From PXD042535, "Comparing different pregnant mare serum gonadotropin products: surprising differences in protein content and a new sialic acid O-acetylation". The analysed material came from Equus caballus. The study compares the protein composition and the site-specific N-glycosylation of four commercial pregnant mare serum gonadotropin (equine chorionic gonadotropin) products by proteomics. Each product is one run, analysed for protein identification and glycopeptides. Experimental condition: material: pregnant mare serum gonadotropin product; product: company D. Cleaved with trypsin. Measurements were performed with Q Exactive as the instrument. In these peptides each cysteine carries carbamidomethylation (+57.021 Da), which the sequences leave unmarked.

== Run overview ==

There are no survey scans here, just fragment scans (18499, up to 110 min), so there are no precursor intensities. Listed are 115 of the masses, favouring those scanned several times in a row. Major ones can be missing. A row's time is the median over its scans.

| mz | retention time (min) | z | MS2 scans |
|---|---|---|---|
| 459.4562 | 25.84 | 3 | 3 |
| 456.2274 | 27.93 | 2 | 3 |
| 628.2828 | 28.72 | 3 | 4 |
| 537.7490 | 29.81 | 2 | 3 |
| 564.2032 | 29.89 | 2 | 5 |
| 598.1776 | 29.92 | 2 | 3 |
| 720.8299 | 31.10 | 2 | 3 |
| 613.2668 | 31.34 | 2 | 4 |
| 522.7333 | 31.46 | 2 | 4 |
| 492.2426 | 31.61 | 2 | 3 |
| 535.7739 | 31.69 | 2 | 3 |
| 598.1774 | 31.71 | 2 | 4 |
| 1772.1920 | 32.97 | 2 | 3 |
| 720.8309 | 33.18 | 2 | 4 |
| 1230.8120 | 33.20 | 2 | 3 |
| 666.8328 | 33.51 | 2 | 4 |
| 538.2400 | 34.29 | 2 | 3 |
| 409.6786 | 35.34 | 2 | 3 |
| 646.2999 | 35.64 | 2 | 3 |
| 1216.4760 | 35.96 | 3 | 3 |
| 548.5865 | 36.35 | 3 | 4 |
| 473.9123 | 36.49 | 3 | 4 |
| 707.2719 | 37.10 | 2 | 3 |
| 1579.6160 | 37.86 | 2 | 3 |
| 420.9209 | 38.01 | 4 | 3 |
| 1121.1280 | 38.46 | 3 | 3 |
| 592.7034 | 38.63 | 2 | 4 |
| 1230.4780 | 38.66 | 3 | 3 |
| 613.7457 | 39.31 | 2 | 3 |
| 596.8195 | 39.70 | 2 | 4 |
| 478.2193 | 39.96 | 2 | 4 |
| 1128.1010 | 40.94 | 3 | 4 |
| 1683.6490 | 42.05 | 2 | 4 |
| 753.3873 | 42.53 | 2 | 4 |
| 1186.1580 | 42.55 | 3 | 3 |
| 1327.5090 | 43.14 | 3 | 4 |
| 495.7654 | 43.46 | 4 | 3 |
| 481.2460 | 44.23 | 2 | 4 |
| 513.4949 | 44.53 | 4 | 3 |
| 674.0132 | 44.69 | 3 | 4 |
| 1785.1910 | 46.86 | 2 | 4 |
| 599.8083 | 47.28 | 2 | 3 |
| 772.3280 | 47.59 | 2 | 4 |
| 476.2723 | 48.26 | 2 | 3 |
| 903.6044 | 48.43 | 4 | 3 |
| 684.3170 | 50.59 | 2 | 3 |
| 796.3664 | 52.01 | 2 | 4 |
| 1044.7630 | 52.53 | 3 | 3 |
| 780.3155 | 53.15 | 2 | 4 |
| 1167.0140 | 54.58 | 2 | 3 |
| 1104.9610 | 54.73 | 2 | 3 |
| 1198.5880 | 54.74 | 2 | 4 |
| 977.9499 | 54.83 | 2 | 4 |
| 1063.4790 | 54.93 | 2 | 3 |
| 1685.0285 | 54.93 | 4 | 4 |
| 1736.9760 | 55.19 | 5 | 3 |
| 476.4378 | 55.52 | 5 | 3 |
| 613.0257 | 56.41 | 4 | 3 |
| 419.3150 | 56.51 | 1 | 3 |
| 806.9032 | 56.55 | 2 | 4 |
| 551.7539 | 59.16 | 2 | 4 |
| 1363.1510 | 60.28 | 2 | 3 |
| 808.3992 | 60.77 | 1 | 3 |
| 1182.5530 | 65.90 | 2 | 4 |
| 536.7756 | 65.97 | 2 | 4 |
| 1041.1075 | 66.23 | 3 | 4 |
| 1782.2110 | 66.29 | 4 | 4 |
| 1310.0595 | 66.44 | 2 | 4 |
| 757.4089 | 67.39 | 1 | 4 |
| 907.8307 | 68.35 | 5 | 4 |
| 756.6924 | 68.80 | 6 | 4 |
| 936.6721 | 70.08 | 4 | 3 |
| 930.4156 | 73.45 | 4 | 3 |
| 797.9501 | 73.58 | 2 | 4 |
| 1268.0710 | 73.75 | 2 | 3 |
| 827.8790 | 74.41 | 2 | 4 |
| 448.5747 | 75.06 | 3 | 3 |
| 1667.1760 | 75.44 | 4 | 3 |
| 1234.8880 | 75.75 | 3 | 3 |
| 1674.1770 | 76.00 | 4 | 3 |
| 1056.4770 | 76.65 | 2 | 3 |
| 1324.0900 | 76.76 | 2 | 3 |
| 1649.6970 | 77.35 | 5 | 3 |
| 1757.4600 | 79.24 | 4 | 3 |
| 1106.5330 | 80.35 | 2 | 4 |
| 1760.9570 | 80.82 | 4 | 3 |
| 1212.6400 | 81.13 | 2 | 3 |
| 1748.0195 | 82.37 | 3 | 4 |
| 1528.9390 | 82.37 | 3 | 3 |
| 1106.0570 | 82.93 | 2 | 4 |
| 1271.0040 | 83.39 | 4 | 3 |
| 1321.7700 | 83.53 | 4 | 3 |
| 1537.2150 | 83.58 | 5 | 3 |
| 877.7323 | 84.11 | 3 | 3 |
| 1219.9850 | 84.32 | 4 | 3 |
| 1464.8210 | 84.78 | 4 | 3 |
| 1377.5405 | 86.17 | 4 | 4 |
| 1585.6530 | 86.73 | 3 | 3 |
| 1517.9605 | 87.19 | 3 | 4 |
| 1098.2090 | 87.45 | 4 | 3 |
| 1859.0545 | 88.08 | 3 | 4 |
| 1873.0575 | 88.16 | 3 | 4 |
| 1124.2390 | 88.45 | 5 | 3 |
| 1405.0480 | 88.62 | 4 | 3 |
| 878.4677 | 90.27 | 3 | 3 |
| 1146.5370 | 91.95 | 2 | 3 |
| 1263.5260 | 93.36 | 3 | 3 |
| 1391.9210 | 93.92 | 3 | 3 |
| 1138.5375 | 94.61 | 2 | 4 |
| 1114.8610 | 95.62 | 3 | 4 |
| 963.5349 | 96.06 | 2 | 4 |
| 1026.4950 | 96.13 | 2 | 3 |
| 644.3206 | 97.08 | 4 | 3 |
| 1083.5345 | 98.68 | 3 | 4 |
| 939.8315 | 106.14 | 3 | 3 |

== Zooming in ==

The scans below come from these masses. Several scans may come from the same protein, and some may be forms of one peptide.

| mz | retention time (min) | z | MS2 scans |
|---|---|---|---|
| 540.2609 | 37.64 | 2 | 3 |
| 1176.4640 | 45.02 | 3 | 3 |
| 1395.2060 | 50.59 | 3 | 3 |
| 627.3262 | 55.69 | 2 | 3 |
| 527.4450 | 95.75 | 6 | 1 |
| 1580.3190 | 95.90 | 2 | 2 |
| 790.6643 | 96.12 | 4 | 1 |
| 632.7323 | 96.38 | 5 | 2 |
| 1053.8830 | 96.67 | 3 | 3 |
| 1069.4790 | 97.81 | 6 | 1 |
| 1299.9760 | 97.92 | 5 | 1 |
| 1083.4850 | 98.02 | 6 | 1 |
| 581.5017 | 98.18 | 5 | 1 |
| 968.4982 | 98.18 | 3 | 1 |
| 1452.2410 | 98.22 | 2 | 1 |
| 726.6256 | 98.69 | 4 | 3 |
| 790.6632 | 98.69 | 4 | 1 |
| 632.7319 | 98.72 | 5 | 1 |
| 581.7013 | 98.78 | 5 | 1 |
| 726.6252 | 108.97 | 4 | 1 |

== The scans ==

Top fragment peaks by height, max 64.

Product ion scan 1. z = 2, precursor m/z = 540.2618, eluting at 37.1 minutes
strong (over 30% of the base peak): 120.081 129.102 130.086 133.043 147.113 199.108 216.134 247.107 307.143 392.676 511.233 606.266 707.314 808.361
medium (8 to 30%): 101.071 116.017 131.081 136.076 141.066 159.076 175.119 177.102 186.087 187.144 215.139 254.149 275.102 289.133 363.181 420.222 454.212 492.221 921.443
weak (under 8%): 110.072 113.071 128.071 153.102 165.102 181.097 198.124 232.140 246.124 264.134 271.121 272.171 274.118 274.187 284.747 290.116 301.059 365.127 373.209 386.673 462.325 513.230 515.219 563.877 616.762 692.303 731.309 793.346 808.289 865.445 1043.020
Peak identities:
- a2, 131.08
- b2-H2O, 141.07
- b2, 159.08
- y1, 175.12
- y2, 232.14
- b3-H2O, 254.15
- y3, 363.18
- b4, 373.21
- y4, 492.22
- y5, 606.27
- y6, 707.31
- y7, 808.36
- y8, 921.44
First choice: GTITTNEMGR
Confidence: near certain, 99%

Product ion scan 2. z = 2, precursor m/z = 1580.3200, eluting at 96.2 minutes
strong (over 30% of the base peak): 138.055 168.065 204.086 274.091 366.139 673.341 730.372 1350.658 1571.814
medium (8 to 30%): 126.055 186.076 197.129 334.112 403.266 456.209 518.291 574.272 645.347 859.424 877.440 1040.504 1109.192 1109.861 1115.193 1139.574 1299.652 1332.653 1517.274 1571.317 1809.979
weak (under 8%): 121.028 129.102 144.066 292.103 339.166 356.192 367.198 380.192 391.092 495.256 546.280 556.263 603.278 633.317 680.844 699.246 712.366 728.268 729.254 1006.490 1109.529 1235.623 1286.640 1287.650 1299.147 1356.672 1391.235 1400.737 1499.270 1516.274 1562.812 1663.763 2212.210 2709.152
Peak identities:
- y1-H2O, 129.10
- b3, 380.19
- y3, 403.27
- internal PDDK, 456.21
- y4, 518.29
- a5, 546.28
- b5-H2O, 556.26
- b5, 574.27
- y5, 633.32
- a6, 645.35
- b6, 673.34
- y6-H2O, 712.37
- y6, 730.37
- b7, 859.42
- y7, 877.44
- b8, 1006.49
- y8, 1040.50
- y9, 1139.57
- b10, 1235.62
- y10, 1286.64
- y10 13C, 1287.65
- b11-H2O, 1332.65
- b11, 1350.66
- parent-H2O++, 1571.32
- parent-NH3++, 1571.81
- y15, 1809.98
First choice: EHIGHVWFTKDPSIILFVYFPDDKQK
Confidence: near certain, 98%

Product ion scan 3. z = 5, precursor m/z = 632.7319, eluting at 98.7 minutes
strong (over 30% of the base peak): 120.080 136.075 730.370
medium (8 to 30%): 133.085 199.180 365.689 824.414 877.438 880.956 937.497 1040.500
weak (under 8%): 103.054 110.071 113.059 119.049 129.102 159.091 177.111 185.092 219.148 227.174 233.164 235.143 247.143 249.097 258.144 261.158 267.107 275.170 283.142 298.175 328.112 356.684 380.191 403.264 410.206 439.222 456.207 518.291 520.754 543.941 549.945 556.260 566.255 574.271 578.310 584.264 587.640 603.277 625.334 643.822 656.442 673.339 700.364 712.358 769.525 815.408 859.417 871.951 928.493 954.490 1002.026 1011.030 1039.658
The same neutral mass as scan 2, at another charge, but 3 min later. Shared peaks include that scan's b5, b6, b7, y3, y4, y6, y7 and y8.
Peak identities:
- imm. H, 110.07
- imm. F, 120.08
- y1-H2O, 129.10
- imm. Y, 136.08
- imm. W, 159.09
- internal PS, 185.09
- internal II-CO, 199.18
- internal FV-CO, 219.15
- internal II, 227.17
- internal LF-CO, 233.16
- internal FV, 247.14
- b2-H2O, 249.10
- y2-NH3, 258.14
- internal LF, 261.16
- b2, 267.11
- y2, 275.17
- internal PSI, 298.18
- internal PDD, 328.11
- y6-H2O++, 356.68
- y6++, 365.69
- b3, 380.19
- y3, 403.26
- internal FVY, 410.21
- y7++, 439.22
- internal PDDK, 456.21
- y4, 518.29
- y8++, 520.75
- b14+++, 549.95
- b5-H2O, 556.26
- b5, 574.27
- internal PDDKQ, 584.26
- b15+++, 587.64
- b16+++, 625.33
- y10++, 643.82
- b6, 673.34
- y11++, 700.36
- y6-H2O, 712.36
- y6, 730.37
- b14-H2O++, 815.41
- b14++, 824.41
- b7, 859.42
- b15-H2O++, 871.95
- y7, 877.44
- b15++, 880.96
- b16-H2O++, 928.49
- b16++, 937.50
- y16-NH3++, 954.49
- b17-H2O++, 1002.03
- b17++, 1011.03
- y8, 1040.50
First choice: EHIGHVWFTKDPSIILFVYFPDDKQK
Confidence: near certain, 99%

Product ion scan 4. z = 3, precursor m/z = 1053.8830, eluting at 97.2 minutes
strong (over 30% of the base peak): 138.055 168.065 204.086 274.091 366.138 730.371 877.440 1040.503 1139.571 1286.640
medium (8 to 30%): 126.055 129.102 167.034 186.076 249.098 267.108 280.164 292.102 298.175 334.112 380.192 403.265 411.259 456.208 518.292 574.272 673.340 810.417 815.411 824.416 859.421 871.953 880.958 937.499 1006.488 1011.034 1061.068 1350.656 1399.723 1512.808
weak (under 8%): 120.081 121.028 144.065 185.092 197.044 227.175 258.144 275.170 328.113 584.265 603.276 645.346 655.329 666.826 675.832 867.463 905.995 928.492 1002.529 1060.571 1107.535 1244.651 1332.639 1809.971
Same neutral mass as scan 2, at another charge. The peaks in common include scan 2's y3, y4, y6, y7, y8, y9, y10 and y15.
Peak identities:
- imm. F, 120.08
- y1-H2O, 129.10
- internal PS, 185.09
- internal II, 227.18
- b2-H2O, 249.10
- y2-NH3, 258.14
- b2, 267.11
- y2, 275.17
- internal PSI-H2O, 280.16
- internal PSI, 298.18
- internal PDD, 328.11
- b3, 380.19
- y3, 403.27
- internal PSII, 411.26
- internal PDDK, 456.21
- y4, 518.29
- b5, 574.27
- internal PDDKQ, 584.27
- a6, 645.35
- b6-H2O, 655.33
- b11-H2O++, 666.83
- b6, 673.34
- b11++, 675.83
- y6, 730.37
- b14-H2O++, 815.41
- b14++, 824.42
- b7, 859.42
- b15-H2O++, 871.95
- y7, 877.44
- b15++, 880.96
- b16-H2O++, 928.49
- b16++, 937.50
- b17-NH3++, 1002.53
- b8, 1006.49
- b17++, 1011.03
- y8, 1040.50
- b18++, 1060.57
- b18++ 13C, 1061.07
- b9, 1107.54
- y9, 1139.57
- y10, 1286.64
- b11-H2O, 1332.64
- b11, 1350.66
- y11, 1399.72
- y12, 1512.81
- y15, 1809.97
First choice: EHIGHVWFTKDPSIILFVYFPDDKQK
Confidence: near certain, 99%

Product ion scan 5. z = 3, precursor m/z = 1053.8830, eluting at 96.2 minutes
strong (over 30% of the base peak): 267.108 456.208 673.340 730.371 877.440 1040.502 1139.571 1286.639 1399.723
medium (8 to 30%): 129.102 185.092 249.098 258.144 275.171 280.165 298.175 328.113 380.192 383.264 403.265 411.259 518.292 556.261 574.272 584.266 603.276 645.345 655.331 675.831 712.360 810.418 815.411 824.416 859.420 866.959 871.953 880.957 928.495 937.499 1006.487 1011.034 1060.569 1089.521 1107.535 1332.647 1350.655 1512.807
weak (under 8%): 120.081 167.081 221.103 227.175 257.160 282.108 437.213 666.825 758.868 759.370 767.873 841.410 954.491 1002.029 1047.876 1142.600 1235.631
Same precursor as scan 4. Recurring here: that scan's y4, y6, y7, y8, y9, y10, y11 and y12.
Peak identities:
- imm. F, 120.08
- y1-H2O, 129.10
- internal PS-H2O, 167.08
- internal PS, 185.09
- internal II, 227.18
- b2-H2O, 249.10
- y2-H2O, 257.16
- y2-NH3, 258.14
- b2, 267.11
- y2, 275.17
- internal PSI-H2O, 280.17
- internal PSI, 298.18
- internal PDD, 328.11
- b3, 380.19
- y3, 403.27
- internal PSII, 411.26
- b4, 437.21
- internal PDDK, 456.21
- y4, 518.29
- b5-H2O, 556.26
- b5, 574.27
- internal PDDKQ, 584.27
- a6, 645.35
- b6-H2O, 655.33
- b11-H2O++, 666.83
- b6, 673.34
- b11++, 675.83
- y6-H2O, 712.36
- y6, 730.37
- b13-H2O++, 758.87
- b13-H2O++ 13C, 759.37
- b13++, 767.87
- b14-H2O++, 815.41
- b14++, 824.42
- b7-H2O, 841.41
- b7, 859.42
- b15-H2O++, 871.95
- y7, 877.44
- b15++, 880.96
- b16-H2O++, 928.50
- b16++, 937.50
- y16-NH3++, 954.49
- b17-H2O++, 1002.03
- b8, 1006.49
- b17++, 1011.03
- y8, 1040.50
- parent-H2O+++, 1047.88
- b18++, 1060.57
- b9-H2O, 1089.52
- b9, 1107.54
- y9, 1139.57
- y19-NH3++, 1142.60
- b10, 1235.63
- y10, 1286.64
- b11-H2O, 1332.65
- b11, 1350.66
- y11, 1399.72
- y12, 1512.81
First choice: EHIGHVWFTKDPSIILFVYFPDDKQK
Confidence: near certain, 99%

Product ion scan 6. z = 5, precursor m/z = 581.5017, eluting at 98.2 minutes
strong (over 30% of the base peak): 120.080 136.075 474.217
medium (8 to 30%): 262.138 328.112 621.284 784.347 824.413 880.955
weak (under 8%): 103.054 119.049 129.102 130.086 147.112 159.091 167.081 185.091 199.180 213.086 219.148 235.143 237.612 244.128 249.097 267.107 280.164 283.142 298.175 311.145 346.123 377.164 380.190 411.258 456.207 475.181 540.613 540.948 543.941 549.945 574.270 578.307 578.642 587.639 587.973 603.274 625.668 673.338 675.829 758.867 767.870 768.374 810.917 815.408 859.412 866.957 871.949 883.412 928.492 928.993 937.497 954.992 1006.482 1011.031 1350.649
Compared with scan 3, this peptide measures about 256.15 Da lighter. The peaks in common include scan 3's b6, b7, b14++, b14+++, b15++, b15+++, b16++ and b17++. Moved by the same mass, divided by the ion's charge: that scan's y3 to 147.11 (y1 here), y4 to 262.14 (y2 here), y6 to 474.22 (y4 here), y6++ to 237.61 (y4++ here), y7 to 621.28 (y5 here).
Peak identities:
- imm. F, 120.08
- y1-H2O, 129.10
- y1-NH3, 130.09
- imm. Y, 136.08
- y1, 147.11
- imm. W, 159.09
- internal PS-H2O, 167.08
- internal PS, 185.09
- internal DP, 213.09
- y4++, 237.61
- y2-H2O, 244.13
- b2-H2O, 249.10
- y2, 262.14
- b2, 267.11
- internal PSI-H2O, 280.16
- internal PSI, 298.18
- y5++, 311.15
- internal PDD, 328.11
- y3, 377.16
- b3, 380.19
- internal PSII, 411.26
- y4-H2O, 456.21
- y4, 474.22
- internal FPDD, 475.18
- b14+++, 549.95
- b5, 574.27
- b15+++, 587.64
- b15+++ 13C, 587.97
- y5-H2O, 603.27
- y5, 621.28
- b6, 673.34
- b11++, 675.83
- b13-H2O++, 758.87
- b13++, 767.87
- b13++ 13C, 768.37
- y6, 784.35
- b14-H2O++, 815.41
- b14++, 824.41
- b7, 859.41
- b15-H2O++, 871.95
- b15++, 880.96
- y7, 883.41
- b16-H2O++, 928.49
- b16-H2O++ 13C, 928.99
- b16++, 937.50
- b8, 1006.48
- b17++, 1011.03
- b11, 1350.65
First choice: EHIGHVWFTKDPSIILFVYFPDDK
Confidence: near certain, 99%

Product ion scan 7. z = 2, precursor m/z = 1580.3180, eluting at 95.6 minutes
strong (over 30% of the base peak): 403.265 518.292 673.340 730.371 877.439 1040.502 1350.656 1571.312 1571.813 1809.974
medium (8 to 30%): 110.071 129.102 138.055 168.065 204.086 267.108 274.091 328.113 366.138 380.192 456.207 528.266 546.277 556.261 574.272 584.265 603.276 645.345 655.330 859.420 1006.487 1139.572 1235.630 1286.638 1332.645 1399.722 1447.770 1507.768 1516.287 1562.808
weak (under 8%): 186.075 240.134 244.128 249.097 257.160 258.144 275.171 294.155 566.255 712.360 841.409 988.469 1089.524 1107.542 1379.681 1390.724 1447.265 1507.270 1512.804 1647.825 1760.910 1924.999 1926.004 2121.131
The same neutral mass as scan 3, in a different charge state, but 3 min earlier. Shared peaks include scan 3's b6, b7, y2, y3, y4, y6, y7 and y8.
Peak identities:
- imm. H, 110.07
- y1-H2O, 129.10
- internal KD, 244.13
- b2-H2O, 249.10
- y2-H2O, 257.16
- y2-NH3, 258.14
- b2, 267.11
- y2, 275.17
- internal GHV, 294.16
- internal PDD, 328.11
- b3, 380.19
- y3, 403.27
- internal PDDK, 456.21
- y4, 518.29
- a5, 546.28
- b5-H2O, 556.26
- b5, 574.27
- internal PDDKQ, 584.27
- a6, 645.35
- b6-H2O, 655.33
- b6, 673.34
- y6-H2O, 712.36
- y6, 730.37
- b7-H2O, 841.41
- b7, 859.42
- y7, 877.44
- b8-H2O, 988.47
- b8, 1006.49
- y8, 1040.50
- b9-H2O, 1089.52
- b9, 1107.54
- y9, 1139.57
- b10, 1235.63
- y10, 1286.64
- b11-H2O, 1332.65
- b11, 1350.66
- y23++, 1390.72
- y11, 1399.72
- y24++, 1447.27
- y24++ 13C, 1447.77
- b25++, 1507.27
- b25++ 13C, 1507.77
- y12, 1512.80
- parent-H2O++, 1571.31
- parent-NH3++, 1571.81
- b14, 1647.83
- b15, 1760.91
- y15, 1809.97
- y16, 1925.00
- y16 13C, 1926.00
First choice: EHIGHVWFTKDPSIILFVYFPDDKQK
Confidence: near certain, 99%

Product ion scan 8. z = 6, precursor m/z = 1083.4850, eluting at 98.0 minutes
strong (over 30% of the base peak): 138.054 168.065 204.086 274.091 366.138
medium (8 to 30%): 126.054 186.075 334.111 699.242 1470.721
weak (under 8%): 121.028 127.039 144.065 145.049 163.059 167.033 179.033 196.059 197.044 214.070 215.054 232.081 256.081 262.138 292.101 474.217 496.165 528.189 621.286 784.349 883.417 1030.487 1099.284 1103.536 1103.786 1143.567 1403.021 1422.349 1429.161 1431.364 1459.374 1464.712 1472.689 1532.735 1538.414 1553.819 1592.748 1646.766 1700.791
Peak identities:
- HexNAc fragment oxonium, 138.05
- HexNAc fragment oxonium, 144.07
- HexNAc-2H2O oxonium, 168.07
- HexNAc-H2O oxonium, 186.08
- HexNAc oxonium, 204.09
- y2, 262.14
- NeuAc-H2O oxonium, 274.09
- NeuAc oxonium, 292.10
- HexHexNAc oxonium, 366.14
- y4, 474.22
- Hex2HexNAc oxonium, 528.19
- y5, 621.29
- y6, 784.35
- y7, 883.42
- y8, 1030.49
- y9, 1143.57
- Y0+++, 1403.02
- Y1+++, 1470.72
- b27++, 1532.74
- Y2+++, 1538.41
- y13, 1553.82
First choice: ENGTITTNEMGREHIGHVWFTKDPSIILFVYFPDDK, glycosylated (about 2288 Da of glycan, composition uncertain), taking the precursor as the M+1 isotope peak
Confidence: very likely, 90%

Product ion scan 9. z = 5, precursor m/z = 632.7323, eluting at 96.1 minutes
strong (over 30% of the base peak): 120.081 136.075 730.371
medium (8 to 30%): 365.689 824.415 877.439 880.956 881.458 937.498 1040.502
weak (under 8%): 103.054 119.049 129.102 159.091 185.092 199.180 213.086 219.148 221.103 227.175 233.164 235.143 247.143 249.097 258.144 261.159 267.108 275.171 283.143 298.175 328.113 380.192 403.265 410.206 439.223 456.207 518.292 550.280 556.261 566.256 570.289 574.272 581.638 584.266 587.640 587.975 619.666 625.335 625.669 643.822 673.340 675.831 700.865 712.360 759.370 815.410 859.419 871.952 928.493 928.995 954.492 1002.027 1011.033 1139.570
Same neutral mass as scan 2, at another charge and at about the same time. Shared peaks include scan 2's b6, b7, y3, y4, y6, y7, y8 and y9.
Peak identities:
- imm. F, 120.08
- y1-H2O, 129.10
- imm. Y, 136.08
- imm. W, 159.09
- internal PS, 185.09
- internal II-CO, 199.18
- internal DP, 213.09
- internal FV-CO, 219.15
- internal II, 227.18
- internal LF-CO, 233.16
- internal FV, 247.14
- b2-H2O, 249.10
- y2-NH3, 258.14
- internal LF, 261.16
- b2, 267.11
- y2, 275.17
- internal PSI, 298.18
- internal PDD, 328.11
- y6++, 365.69
- b3, 380.19
- y3, 403.27
- internal FVY, 410.21
- y7++, 439.22
- internal PDDK, 456.21
- y4, 518.29
- b5-H2O, 556.26
- y9++, 570.29
- b5, 574.27
- internal PDDKQ, 584.27
- b15+++, 587.64
- b15+++ 13C, 587.98
- b16+++, 625.34
- b16+++ 13C, 625.67
- y10++, 643.82
- b6, 673.34
- b11++, 675.83
- y6-H2O, 712.36
- y6, 730.37
- b14-H2O++, 815.41
- b14++, 824.42
- b7, 859.42
- b15-H2O++, 871.95
- y7, 877.44
- b15++, 880.96
- b22+++, 881.46
- b16-H2O++, 928.49
- b16-H2O++ 13C, 929.00
- b16++, 937.50
- y16-NH3++, 954.49
- b17-H2O++, 1002.03
- b17++, 1011.03
- y8, 1040.50
- y9, 1139.57
First choice: EHIGHVWFTKDPSIILFVYFPDDKQK
Confidence: near certain, 99%

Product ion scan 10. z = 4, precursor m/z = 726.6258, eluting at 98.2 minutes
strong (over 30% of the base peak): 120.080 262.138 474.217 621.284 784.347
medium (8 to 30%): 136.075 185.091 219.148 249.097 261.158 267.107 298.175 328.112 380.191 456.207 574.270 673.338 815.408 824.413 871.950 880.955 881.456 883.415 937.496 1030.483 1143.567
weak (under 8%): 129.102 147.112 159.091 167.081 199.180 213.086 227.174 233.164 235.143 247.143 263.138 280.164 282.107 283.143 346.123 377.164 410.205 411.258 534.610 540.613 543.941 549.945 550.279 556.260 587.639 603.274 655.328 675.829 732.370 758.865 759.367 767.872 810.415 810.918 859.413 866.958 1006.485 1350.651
The same neutral mass as scan 6, at another charge and at about the same time. The peaks in common include scan 6's b16++, y1, y2, y3, y4, y5, y6 and y7.
Peak identities:
- imm. F, 120.08
- y1-H2O, 129.10
- imm. Y, 136.08
- y1, 147.11
- imm. W, 159.09
- internal PS-H2O, 167.08
- internal PS, 185.09
- internal II-CO, 199.18
- internal DP, 213.09
- internal FV-CO, 219.15
- internal II, 227.17
- internal LF-CO, 233.16
- internal VY-CO, 235.14
- internal FV, 247.14
- b2-H2O, 249.10
- internal LF, 261.16
- y2, 262.14
- internal VY, 263.14
- b2, 267.11
- internal PSI-H2O, 280.16
- internal PSI, 298.18
- internal PDD, 328.11
- y3, 377.16
- b3, 380.19
- internal FVY, 410.21
- internal PSII, 411.26
- y4-H2O, 456.21
- y4, 474.22
- b14+++, 549.95
- b14+++ 13C, 550.28
- b5-H2O, 556.26
- b5, 574.27
- b15+++, 587.64
- y5-H2O, 603.27
- y5, 621.28
- b6-H2O, 655.33
- b6, 673.34
- b11++, 675.83
- b13-H2O++, 758.87
- b13-H2O++ 13C, 759.37
- b13++, 767.87
- y6, 784.35
- b14-H2O++, 815.41
- b14++, 824.41
- b7, 859.41
- b15-H2O++, 871.95
- b15++, 880.96
- b22+++, 881.46
- y7, 883.42
- b16++, 937.50
- b8, 1006.49
- y8, 1030.48
- y9, 1143.57
- b11, 1350.65
First choice: EHIGHVWFTKDPSIILFVYFPDDK
Confidence: near certain, 99%

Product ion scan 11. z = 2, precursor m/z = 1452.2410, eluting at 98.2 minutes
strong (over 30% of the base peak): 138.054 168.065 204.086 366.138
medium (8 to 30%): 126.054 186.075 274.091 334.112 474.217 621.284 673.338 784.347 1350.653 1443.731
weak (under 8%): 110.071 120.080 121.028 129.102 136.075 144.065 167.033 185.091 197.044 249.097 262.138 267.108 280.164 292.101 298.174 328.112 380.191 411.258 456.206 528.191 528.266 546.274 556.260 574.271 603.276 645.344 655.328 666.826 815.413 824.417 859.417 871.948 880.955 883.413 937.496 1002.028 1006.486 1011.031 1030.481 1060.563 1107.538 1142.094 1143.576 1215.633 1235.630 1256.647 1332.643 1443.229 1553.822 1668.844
Same neutral mass as scan 6, in a different charge state and at about the same time. Shared peaks include that scan's b15++, b16++, b17++, y2, y4, y5, y6 and y7.
Peak identities:
- imm. H, 110.07
- imm. F, 120.08
- y1-H2O, 129.10
- imm. Y, 136.08
- b2-H2O, 249.10
- y2, 262.14
- b2, 267.11
- internal PSI-H2O, 280.16
- internal PSI, 298.17
- internal PDD, 328.11
- b3, 380.19
- internal PSII, 411.26
- y4-H2O, 456.21
- y4, 474.22
- a5, 546.27
- b5-H2O, 556.26
- b5, 574.27
- y5-H2O, 603.28
- y5, 621.28
- a6, 645.34
- b6-H2O, 655.33
- b6, 673.34
- y6, 784.35
- b14-H2O++, 815.41
- b14++, 824.42
- b7, 859.42
- b15-H2O++, 871.95
- b15++, 880.96
- y7, 883.41
- b16++, 937.50
- b17-H2O++, 1002.03
- b8, 1006.49
- b17++, 1011.03
- y8, 1030.48
- b18++, 1060.56
- b9, 1107.54
- b19++, 1142.09
- y9, 1143.58
- b20++, 1215.63
- b10, 1235.63
- y10, 1256.65
- b11-H2O, 1332.64
- b11, 1350.65
- parent-H2O++, 1443.23
- parent-NH3++, 1443.73
- y13, 1553.82
- y14, 1668.84
First choice: EHIGHVWFTKDPSIILFVYFPDDK
Confidence: near certain, 99%

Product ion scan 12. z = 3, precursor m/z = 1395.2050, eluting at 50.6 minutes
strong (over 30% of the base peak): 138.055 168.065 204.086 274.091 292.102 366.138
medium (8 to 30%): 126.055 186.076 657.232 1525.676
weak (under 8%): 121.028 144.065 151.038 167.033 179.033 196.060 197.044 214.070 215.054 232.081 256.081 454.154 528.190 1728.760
Peak identities: nothing assigned
First choice: no peptide assigned

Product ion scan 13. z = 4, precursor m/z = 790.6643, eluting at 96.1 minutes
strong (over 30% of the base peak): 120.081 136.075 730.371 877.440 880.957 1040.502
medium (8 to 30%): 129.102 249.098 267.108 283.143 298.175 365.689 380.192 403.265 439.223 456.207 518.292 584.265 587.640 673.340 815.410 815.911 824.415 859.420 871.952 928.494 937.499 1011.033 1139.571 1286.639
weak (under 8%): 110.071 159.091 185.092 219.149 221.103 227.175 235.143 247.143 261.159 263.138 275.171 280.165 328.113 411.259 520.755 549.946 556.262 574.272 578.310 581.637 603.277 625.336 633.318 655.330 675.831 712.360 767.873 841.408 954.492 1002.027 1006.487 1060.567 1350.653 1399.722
Same neutral mass as scan 4, at another charge. Shared peaks include scan 4's y3, y4, y6, y7, y8, y9, y10 and y11.
Peak identities:
- imm. H, 110.07
- imm. F, 120.08
- y1-H2O, 129.10
- imm. Y, 136.08
- imm. W, 159.09
- internal PS, 185.09
- internal FV-CO, 219.15
- internal II, 227.18
- internal VY-CO, 235.14
- internal FV, 247.14
- b2-H2O, 249.10
- internal LF, 261.16
- internal VY, 263.14
- b2, 267.11
- y2, 275.17
- internal PSI-H2O, 280.17
- internal PSI, 298.18
- internal PDD, 328.11
- y6++, 365.69
- b3, 380.19
- y3, 403.27
- internal PSII, 411.26
- y7++, 439.22
- internal PDDK, 456.21
- y4, 518.29
- y8++, 520.76
- b14+++, 549.95
- b5-H2O, 556.26
- b5, 574.27
- internal PDDKQ, 584.27
- b15+++, 587.64
- b16+++, 625.34
- y5, 633.32
- b6-H2O, 655.33
- b6, 673.34
- b11++, 675.83
- y6-H2O, 712.36
- y6, 730.37
- b13++, 767.87
- b14-H2O++, 815.41
- b14-H2O++ 13C, 815.91
- b14++, 824.42
- b7-H2O, 841.41
- b7, 859.42
- b15-H2O++, 871.95
- y7, 877.44
- b15++, 880.96
- b16-H2O++, 928.49
- b16++, 937.50
- y16-NH3++, 954.49
- b17-H2O++, 1002.03
- b8, 1006.49
- b17++, 1011.03
- y8, 1040.50
- b18++, 1060.57
- y9, 1139.57
- y10, 1286.64
- b11, 1350.65
- y11, 1399.72
First choice: EHIGHVWFTKDPSIILFVYFPDDKQK
Confidence: near certain, 99%

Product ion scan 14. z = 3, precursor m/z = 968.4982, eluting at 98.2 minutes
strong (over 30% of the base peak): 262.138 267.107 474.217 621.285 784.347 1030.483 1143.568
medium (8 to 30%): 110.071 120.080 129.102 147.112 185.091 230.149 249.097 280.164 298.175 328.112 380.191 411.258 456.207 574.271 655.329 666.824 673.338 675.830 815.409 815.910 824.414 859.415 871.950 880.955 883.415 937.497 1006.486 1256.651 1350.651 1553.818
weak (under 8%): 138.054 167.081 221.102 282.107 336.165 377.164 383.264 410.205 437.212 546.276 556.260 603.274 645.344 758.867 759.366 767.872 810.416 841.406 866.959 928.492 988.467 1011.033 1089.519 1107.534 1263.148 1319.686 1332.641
The same neutral mass as scan 6, in a different charge state and at about the same time. The peaks in common include scan 6's b17++, y1, y2, y3, y4, y5, y6 and y7.
Peak identities:
- imm. H, 110.07
- imm. F, 120.08
- y1-H2O, 129.10
- y1, 147.11
- internal PS-H2O, 167.08
- internal PS, 185.09
- internal TK, 230.15
- b2-H2O, 249.10
- y2, 262.14
- b2, 267.11
- internal PSI-H2O, 280.16
- internal PSI, 298.18
- internal PDD, 328.11
- y3, 377.16
- b3, 380.19
- internal FVY, 410.21
- internal PSII, 411.26
- b4, 437.21
- y4-H2O, 456.21
- y4, 474.22
- a5, 546.28
- b5-H2O, 556.26
- b5, 574.27
- y5-H2O, 603.27
- y5, 621.29
- a6, 645.34
- b6-H2O, 655.33
- b11-H2O++, 666.82
- b6, 673.34
- b11++, 675.83
- b13-H2O++, 758.87
- b13-NH3++, 759.37
- b13++, 767.87
- y6, 784.35
- b14-H2O++, 815.41
- b14-H2O++ 13C, 815.91
- b14++, 824.41
- b7-H2O, 841.41
- b7, 859.42
- b15-H2O++, 871.95
- b15++, 880.96
- y7, 883.42
- b16-H2O++, 928.49
- b16++, 937.50
- b8-H2O, 988.47
- b8, 1006.49
- b17++, 1011.03
- y8, 1030.48
- b9-H2O, 1089.52
- b9, 1107.53
- y9, 1143.57
- y10, 1256.65
- b11-H2O, 1332.64
- b11, 1350.65
- y13, 1553.82
First choice: EHIGHVWFTKDPSIILFVYFPDDK
Confidence: near certain, 99%

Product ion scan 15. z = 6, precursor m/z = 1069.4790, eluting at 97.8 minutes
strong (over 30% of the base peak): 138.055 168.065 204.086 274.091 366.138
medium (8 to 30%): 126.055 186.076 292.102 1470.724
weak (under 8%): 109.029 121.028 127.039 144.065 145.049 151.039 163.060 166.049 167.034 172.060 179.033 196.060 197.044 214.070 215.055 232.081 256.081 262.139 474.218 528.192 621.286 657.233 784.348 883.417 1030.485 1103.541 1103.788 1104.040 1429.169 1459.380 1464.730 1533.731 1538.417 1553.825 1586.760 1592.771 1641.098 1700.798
Peak identities:
- HexNAc fragment oxonium, 138.06
- HexNAc fragment oxonium, 144.07
- HexNAc-2H2O oxonium, 168.07
- HexNAc-H2O oxonium, 186.08
- HexNAc oxonium, 204.09
- y2, 262.14
- NeuAc-H2O oxonium, 274.09
- NeuAc oxonium, 292.10
- HexHexNAc oxonium, 366.14
- y4, 474.22
- Hex2HexNAc oxonium, 528.19
- y5, 621.29
- HexHexNAcNeuAc oxonium, 657.23
- y6, 784.35
- y7, 883.42
- y8, 1030.49
- Y1+++, 1470.72
- Y2+++, 1538.42
- y13, 1553.83
First choice: EN(HexNAc4Hex5NeuAc2)GTITTNEMGREHIGHVWFTKDPSIILFVYFPDDK
Confidence: very likely, 90%

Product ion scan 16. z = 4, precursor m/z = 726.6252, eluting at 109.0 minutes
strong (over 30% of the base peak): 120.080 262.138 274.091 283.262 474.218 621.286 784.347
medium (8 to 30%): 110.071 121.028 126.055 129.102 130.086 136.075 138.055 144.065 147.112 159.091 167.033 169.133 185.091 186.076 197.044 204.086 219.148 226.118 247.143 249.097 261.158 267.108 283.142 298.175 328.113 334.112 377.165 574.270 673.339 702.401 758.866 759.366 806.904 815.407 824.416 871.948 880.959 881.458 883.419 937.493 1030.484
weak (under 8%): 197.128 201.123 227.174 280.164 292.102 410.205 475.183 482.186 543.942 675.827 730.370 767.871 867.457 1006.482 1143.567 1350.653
The same neutral mass as scan 6, in a different charge state, but 11 min later. Shared peaks include scan 6's b16++, y1, y2, y3, y4, y5, y6 and y7.
Peak identities:
- imm. H, 110.07
- imm. F, 120.08
- y1-H2O, 129.10
- y1-NH3, 130.09
- imm. Y, 136.08
- y1, 147.11
- imm. W, 159.09
- internal PS, 185.09
- internal SI, 201.12
- internal FV-CO, 219.15
- internal II, 227.17
- internal FV, 247.14
- b2-H2O, 249.10
- internal LF, 261.16
- y2, 262.14
- b2, 267.11
- internal PSI-H2O, 280.16
- internal PSI, 298.18
- internal PDD, 328.11
- y3, 377.17
- internal FVY, 410.21
- y4, 474.22
- internal FPDD, 475.18
- b5, 574.27
- y5, 621.29
- b6, 673.34
- b11++, 675.83
- b13-H2O++, 758.87
- b13-NH3++, 759.37
- b13++, 767.87
- y6, 784.35
- b14-H2O++, 815.41
- b14++, 824.42
- b15-H2O++, 871.95
- b15++, 880.96
- b15++ 13C, 881.46
- y7, 883.42
- b16++, 937.49
- b8, 1006.48
- y8, 1030.48
- y9, 1143.57
- b11, 1350.65
First choice: EHIGHVWFTKDPSIILFVYFPDDK
Confidence: near certain, 99%

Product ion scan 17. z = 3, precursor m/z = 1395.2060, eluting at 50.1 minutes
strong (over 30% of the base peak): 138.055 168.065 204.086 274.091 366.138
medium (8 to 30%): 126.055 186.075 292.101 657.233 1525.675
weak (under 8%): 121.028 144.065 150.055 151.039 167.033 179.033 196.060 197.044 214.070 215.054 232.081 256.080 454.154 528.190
Peak identities: nothing assigned
First choice: no peptide assigned

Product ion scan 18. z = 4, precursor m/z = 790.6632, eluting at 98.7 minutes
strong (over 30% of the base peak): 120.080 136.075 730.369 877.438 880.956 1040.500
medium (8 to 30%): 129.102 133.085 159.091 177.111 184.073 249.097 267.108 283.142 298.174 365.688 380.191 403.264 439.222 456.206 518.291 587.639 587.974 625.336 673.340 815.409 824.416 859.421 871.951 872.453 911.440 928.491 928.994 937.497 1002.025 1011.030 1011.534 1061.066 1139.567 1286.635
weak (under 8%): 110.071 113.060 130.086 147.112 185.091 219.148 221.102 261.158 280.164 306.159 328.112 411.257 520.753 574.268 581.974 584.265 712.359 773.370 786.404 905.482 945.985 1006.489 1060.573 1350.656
Same neutral mass as scan 3, at another charge and at about the same time. Recurring here: scan 3's y3, y4, y6, y6++, y7, y7++, y8 and y8++.
Peak identities:
- imm. H, 110.07
- imm. F, 120.08
- y1-H2O, 129.10
- y1-NH3, 130.09
- imm. Y, 136.08
- y1, 147.11
- imm. W, 159.09
- internal PS, 185.09
- b2-H2O, 249.10
- internal LF, 261.16
- b2, 267.11
- internal PSI-H2O, 280.16
- internal PSI, 298.17
- internal PDD, 328.11
- y6++, 365.69
- b3, 380.19
- y3, 403.26
- internal PSII, 411.26
- y7++, 439.22
- internal PDDK, 456.21
- y4, 518.29
- y8++, 520.75
- b5, 574.27
- internal PDDKQ, 584.27
- b15+++, 587.64
- b15+++ 13C, 587.97
- b16+++, 625.34
- b6, 673.34
- y6-H2O, 712.36
- y6, 730.37
- parent-NH3++++, 786.40
- b14-H2O++, 815.41
- b14++, 824.42
- b7, 859.42
- b15-H2O++, 871.95
- b15-H2O++ 13C, 872.45
- y7, 877.44
- b15++, 880.96
- y15++, 905.48
- b16-H2O++, 928.49
- b16-H2O++ 13C, 928.99
- b16++, 937.50
- b17-H2O++, 1002.03
- b8, 1006.49
- b17++, 1011.03
- b17++ 13C, 1011.53
- y8, 1040.50
- b18++, 1060.57
- b18++ 13C, 1061.07
- y9, 1139.57
- y10, 1286.64
- b11, 1350.66
First choice: EHIGHVWFTKDPSIILFVYFPDDKQK
Confidence: near certain, 99%

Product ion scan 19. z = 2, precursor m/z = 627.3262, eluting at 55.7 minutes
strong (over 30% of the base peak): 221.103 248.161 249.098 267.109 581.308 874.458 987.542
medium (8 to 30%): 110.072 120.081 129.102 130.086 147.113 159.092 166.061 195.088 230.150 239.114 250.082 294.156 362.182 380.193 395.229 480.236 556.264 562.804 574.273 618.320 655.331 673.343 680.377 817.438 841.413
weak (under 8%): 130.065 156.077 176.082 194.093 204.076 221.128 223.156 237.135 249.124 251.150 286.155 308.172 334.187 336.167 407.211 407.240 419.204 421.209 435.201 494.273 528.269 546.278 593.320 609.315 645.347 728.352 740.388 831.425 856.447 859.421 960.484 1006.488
Relative to scan 11, the neutral mass is about 1649.83 Da lighter. Recurring here: that scan's b2, b3, b5, b6, b7 and b8.
Peak identities:
- imm. H, 110.07
- imm. F, 120.08
- y1-H2O, 129.10
- y1-NH3, 130.09
- y1, 147.11
- imm. W, 159.09
- internal GH, 195.09
- internal FT-CO, 221.13
- internal HI-CO, 223.16
- y2-H2O, 230.15
- internal HV, 237.14
- a2, 239.11
- y2, 248.16
- b2-H2O, 249.10
- internal FT, 249.12
- internal HI, 251.15
- b2, 267.11
- internal VW, 286.16
- internal GHV, 294.16
- internal HIG, 308.17
- b3-H2O, 362.18
- b3, 380.19
- y3, 395.23
- internal IGHV, 407.24
- b4-H2O, 419.20
- b7-H2O++, 421.21
- internal WFT, 435.20
- internal GHVW, 480.24
- y8++, 494.27
- a5, 546.28
- b5-H2O, 556.26
- y9++, 562.80
- b5, 574.27
- y4, 581.31
- parent-H2O++, 618.32
- a6, 645.35
- b6-H2O, 655.33
- b6, 673.34
- y5, 680.38
- y6, 817.44
- a7, 831.43
- b7-H2O, 841.41
- y7-H2O, 856.45
- b7, 859.42
- y7, 874.46
- y8, 987.54
- b8, 1006.49
First choice: EHIGHVWFTK
Confidence: near certain, 99%

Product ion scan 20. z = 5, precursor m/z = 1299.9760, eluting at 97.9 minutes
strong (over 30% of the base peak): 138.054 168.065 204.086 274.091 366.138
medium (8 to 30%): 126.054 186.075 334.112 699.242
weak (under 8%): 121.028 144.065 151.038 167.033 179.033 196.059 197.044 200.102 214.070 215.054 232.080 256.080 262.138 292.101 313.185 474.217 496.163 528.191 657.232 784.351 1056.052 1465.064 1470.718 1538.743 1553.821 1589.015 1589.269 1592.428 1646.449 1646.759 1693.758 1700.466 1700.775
Peak identities: nothing assigned
First choice: no peptide assigned

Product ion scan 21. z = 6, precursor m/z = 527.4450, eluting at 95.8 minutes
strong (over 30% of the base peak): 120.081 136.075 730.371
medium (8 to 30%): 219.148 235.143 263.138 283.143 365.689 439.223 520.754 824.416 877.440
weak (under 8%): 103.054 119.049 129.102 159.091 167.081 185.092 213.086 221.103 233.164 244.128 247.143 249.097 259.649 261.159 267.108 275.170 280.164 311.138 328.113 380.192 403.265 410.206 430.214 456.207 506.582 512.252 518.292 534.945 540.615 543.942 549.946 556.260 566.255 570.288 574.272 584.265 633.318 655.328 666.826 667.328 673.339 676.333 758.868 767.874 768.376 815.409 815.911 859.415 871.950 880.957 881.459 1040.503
Same neutral mass as scan 4, at another charge. Shared peaks include that scan's b14++, b15++, y2, y3, y4, y6, y7 and y8.
Peak identities:
- imm. F, 120.08
- y1-H2O, 129.10
- imm. Y, 136.08
- imm. W, 159.09
- internal PS-H2O, 167.08
- internal PS, 185.09
- internal DP, 213.09
- internal FV-CO, 219.15
- internal LF-CO, 233.16
- internal VY-CO, 235.14
- y6+++, 244.13
- internal FV, 247.14
- b2-H2O, 249.10
- y4++, 259.65
- internal LF, 261.16
- internal VY, 263.14
- b2, 267.11
- y2, 275.17
- internal YF-CO, 283.14
- internal YF, 311.14
- internal PDD, 328.11
- y6++, 365.69
- b3, 380.19
- y3, 403.27
- internal FVY, 410.21
- b7++, 430.21
- y7++, 439.22
- internal PDDK, 456.21
- b13+++, 512.25
- y4, 518.29
- y8++, 520.75
- b14+++, 549.95
- b5-H2O, 556.26
- y9++, 570.29
- b5, 574.27
- internal PDDKQ, 584.27
- y5, 633.32
- b6-H2O, 655.33
- b11-H2O++, 666.83
- b11-H2O++ 13C, 667.33
- b6, 673.34
- y6, 730.37
- b13-H2O++, 758.87
- b13++, 767.87
- b13++ 13C, 768.38
- b14-H2O++, 815.41
- b14-H2O++ 13C, 815.91
- b14++, 824.42
- b7, 859.42
- b15-H2O++, 871.95
- y7, 877.44
- b15++, 880.96
- b22+++, 881.46
- y8, 1040.50
First choice: EHIGHVWFTKDPSIILFVYFPDDKQK
Confidence: near certain, 99%

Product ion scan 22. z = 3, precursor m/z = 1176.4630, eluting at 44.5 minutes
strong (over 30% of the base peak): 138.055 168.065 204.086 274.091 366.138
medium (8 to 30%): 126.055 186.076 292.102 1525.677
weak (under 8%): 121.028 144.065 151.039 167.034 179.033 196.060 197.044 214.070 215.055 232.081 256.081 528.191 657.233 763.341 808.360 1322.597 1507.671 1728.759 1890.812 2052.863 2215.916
Peak identities: nothing assigned
First choice: no confident match

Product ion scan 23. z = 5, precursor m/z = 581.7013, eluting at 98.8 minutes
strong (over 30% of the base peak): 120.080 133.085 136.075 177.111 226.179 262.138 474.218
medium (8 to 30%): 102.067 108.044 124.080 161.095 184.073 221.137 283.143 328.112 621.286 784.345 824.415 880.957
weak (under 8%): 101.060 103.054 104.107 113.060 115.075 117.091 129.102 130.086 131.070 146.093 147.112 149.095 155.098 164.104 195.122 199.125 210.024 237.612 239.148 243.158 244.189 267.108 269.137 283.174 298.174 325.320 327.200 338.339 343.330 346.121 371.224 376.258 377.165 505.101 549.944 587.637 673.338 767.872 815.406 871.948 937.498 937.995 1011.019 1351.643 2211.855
Peak identities:
- imm. F, 120.08
- y1-H2O, 129.10
- y1-NH3, 130.09
- imm. Y, 136.08
- y1, 147.11
- y4++, 237.61
- y2, 262.14
- b2, 267.11
- internal PSI, 298.17
- internal PDD, 328.11
- y3, 377.17
- y4, 474.22
- b14+++, 549.94
- b15+++, 587.64
- y5, 621.29
- b6, 673.34
- b13++, 767.87
- y6, 784.35
- b14-H2O++, 815.41
- b14++, 824.42
- b15-H2O++, 871.95
- b15++, 880.96
- b16++, 937.50
- b16++ 13C, 938.00
First choice: EHIGHVWFTKDPSIILFVYFPDDK via the M+1 peak
Confidence: near certain, 99%

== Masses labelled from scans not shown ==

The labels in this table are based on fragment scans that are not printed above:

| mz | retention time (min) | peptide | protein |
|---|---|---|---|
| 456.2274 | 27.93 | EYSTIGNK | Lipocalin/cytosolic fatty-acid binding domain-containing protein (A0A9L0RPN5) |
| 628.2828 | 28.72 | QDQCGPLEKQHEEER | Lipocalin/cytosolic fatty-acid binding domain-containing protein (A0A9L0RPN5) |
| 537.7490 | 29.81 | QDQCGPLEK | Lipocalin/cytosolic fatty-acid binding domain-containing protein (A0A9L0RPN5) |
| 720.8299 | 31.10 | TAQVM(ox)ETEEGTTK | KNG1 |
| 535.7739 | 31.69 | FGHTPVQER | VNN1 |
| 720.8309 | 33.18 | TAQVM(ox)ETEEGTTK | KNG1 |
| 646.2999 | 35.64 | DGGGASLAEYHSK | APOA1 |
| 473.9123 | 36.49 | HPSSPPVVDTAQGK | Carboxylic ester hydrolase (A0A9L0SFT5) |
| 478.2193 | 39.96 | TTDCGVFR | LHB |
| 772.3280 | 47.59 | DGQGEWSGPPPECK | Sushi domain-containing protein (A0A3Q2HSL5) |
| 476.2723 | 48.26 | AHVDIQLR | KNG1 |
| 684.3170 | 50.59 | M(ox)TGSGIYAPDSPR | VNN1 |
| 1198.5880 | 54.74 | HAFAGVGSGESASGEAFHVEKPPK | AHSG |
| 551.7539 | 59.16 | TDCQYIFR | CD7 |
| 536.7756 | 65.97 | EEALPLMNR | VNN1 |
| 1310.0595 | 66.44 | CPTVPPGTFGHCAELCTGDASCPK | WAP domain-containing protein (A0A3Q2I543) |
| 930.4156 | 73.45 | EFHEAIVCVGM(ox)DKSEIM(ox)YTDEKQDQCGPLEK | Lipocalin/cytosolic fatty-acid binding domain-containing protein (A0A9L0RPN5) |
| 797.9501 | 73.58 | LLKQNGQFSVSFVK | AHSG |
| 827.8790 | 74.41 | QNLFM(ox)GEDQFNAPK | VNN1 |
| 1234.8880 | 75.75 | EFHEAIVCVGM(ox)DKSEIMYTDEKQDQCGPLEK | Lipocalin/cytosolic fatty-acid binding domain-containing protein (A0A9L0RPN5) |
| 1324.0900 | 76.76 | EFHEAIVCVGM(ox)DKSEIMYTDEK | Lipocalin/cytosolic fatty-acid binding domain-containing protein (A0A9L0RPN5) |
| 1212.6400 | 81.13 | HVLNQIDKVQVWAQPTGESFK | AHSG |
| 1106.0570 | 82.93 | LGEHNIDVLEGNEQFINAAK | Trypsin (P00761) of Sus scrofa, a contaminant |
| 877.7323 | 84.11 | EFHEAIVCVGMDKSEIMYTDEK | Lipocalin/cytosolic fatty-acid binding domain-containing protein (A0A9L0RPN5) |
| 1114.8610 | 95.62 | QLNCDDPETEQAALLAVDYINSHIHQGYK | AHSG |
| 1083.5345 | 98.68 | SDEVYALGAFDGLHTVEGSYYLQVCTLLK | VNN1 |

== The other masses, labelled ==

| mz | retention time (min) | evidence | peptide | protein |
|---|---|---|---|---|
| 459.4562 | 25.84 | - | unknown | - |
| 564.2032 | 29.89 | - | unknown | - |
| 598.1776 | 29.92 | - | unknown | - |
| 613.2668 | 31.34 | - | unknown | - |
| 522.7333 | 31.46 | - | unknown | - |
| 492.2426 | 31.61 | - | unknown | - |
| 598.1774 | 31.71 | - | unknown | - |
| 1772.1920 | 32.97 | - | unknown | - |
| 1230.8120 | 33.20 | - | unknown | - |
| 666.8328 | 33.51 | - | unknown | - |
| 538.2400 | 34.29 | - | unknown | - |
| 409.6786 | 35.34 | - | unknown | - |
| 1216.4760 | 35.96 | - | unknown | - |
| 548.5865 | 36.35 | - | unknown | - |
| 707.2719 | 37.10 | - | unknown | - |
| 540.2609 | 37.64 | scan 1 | GTITTNEMGR | Lipocalin/cytosolic fatty-acid binding domain-containing protein (A0A9L0RPN5) |
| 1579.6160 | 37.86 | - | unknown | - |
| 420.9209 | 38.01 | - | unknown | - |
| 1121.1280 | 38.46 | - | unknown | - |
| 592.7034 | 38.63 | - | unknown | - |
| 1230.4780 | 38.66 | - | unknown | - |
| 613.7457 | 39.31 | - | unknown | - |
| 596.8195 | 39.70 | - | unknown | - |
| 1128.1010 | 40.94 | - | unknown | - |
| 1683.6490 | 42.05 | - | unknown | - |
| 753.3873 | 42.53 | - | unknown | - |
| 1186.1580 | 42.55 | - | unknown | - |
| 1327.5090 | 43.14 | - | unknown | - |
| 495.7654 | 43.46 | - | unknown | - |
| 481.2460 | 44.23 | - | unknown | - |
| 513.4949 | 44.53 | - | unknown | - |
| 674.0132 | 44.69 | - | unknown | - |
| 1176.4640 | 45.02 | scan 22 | unknown | - |
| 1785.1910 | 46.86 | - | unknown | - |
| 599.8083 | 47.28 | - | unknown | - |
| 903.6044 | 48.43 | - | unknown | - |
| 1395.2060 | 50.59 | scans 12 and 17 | unknown | - |
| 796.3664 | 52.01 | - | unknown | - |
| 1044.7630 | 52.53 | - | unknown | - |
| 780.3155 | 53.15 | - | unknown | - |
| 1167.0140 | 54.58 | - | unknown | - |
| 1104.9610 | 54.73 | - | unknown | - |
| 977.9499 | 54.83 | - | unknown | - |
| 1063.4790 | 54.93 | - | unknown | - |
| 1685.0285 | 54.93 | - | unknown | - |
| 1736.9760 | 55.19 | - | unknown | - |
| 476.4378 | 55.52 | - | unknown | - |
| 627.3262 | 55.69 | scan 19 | EHIGHVWFTK | Lipocalin/cytosolic fatty-acid binding domain-containing protein (A0A9L0RPN5) |
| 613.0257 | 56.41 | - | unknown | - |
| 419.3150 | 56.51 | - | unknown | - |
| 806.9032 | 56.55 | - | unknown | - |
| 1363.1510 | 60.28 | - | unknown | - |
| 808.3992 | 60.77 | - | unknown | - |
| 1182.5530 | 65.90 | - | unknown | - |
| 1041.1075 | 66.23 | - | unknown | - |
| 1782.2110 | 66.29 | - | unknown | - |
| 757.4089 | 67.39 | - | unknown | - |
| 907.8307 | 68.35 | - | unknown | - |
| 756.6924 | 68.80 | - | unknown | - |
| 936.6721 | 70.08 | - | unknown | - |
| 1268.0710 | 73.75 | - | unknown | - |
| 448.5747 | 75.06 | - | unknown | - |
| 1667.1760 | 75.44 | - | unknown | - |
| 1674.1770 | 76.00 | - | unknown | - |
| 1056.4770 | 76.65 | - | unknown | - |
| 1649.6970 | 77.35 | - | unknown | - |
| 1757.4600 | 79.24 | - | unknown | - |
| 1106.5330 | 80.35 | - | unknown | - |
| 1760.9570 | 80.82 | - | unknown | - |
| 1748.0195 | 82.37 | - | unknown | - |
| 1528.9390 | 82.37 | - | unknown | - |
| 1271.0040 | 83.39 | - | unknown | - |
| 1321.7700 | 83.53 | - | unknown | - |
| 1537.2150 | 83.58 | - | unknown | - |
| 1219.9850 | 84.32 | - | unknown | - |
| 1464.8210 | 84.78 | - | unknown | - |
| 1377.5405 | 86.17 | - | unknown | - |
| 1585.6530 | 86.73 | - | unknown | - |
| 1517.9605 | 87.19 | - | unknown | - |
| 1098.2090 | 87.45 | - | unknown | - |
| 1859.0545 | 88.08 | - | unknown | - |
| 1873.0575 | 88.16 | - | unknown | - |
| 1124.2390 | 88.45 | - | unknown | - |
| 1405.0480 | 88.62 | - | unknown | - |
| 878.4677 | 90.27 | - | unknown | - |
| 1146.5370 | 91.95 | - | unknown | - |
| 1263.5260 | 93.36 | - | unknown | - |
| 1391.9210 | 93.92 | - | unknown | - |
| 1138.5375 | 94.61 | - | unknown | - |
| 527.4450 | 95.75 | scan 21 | EHIGHVWFTKDPSIILFVYFPDDKQK | Lipocalin/cytosolic fatty-acid binding domain-containing protein (A0A9L0RPN5) |
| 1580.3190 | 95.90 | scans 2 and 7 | EHIGHVWFTKDPSIILFVYFPDDKQK | Lipocalin/cytosolic fatty-acid binding domain-containing protein (A0A9L0RPN5) |
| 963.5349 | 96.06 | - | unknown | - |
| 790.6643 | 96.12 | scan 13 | EHIGHVWFTKDPSIILFVYFPDDKQK | Lipocalin/cytosolic fatty-acid binding domain-containing protein (A0A9L0RPN5) |
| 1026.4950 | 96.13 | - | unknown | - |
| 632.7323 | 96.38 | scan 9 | EHIGHVWFTKDPSIILFVYFPDDKQK | Lipocalin/cytosolic fatty-acid binding domain-containing protein (A0A9L0RPN5) |
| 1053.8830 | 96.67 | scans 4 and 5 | EHIGHVWFTKDPSIILFVYFPDDKQK | Lipocalin/cytosolic fatty-acid binding domain-containing protein (A0A9L0RPN5) |
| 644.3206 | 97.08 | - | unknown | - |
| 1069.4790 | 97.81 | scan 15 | EN(HexNAc4Hex5NeuAc2)GTITTNEMGREHIGHVWFTKDPSIILFVYFPDDK | Lipocalin/cytosolic fatty-acid binding domain-containing protein (A0A9L0RPN5) |
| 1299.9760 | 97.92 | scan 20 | unknown | - |
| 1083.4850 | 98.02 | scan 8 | ENGTITTNEMGREHIGHVWFTKDPSIILFVYFPDDK carrying about 2288 Da of N-glycan of unsettled composition, taking the precursor as the M+1 isotope peak | Lipocalin/cytosolic fatty-acid binding domain-containing protein (A0A9L0RPN5) |
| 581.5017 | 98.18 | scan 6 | EHIGHVWFTKDPSIILFVYFPDDK | Lipocalin/cytosolic fatty-acid binding domain-containing protein (A0A9L0RPN5) |
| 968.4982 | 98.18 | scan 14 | EHIGHVWFTKDPSIILFVYFPDDK | Lipocalin/cytosolic fatty-acid binding domain-containing protein (A0A9L0RPN5) |
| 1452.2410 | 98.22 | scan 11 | EHIGHVWFTKDPSIILFVYFPDDK | Lipocalin/cytosolic fatty-acid binding domain-containing protein (A0A9L0RPN5) |
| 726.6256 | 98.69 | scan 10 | EHIGHVWFTKDPSIILFVYFPDDK | Lipocalin/cytosolic fatty-acid binding domain-containing protein (A0A9L0RPN5) |
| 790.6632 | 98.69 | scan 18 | EHIGHVWFTKDPSIILFVYFPDDKQK | Lipocalin/cytosolic fatty-acid binding domain-containing protein (A0A9L0RPN5) |
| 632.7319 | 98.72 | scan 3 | EHIGHVWFTKDPSIILFVYFPDDKQK | Lipocalin/cytosolic fatty-acid binding domain-containing protein (A0A9L0RPN5) |
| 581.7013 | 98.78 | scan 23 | EHIGHVWFTKDPSIILFVYFPDDK via the M+1 peak | Lipocalin/cytosolic fatty-acid binding domain-containing protein (A0A9L0RPN5) |
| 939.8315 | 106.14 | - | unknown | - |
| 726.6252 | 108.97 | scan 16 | EHIGHVWFTKDPSIILFVYFPDDK | Lipocalin/cytosolic fatty-acid binding domain-containing protein (A0A9L0RPN5) |

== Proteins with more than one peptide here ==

- Scans 1, 2, 3, 4, 5, 6, 7, 8, 9, 10, 11, 13, 14, 15, 16, 18, 19, 21 and 23: 5 peptides of Lipocalin/cytosolic fatty-acid binding domain-containing protein (LOC100050100, A0A9L0RPN5). These scans cover residues 102-139 of its 201 residues.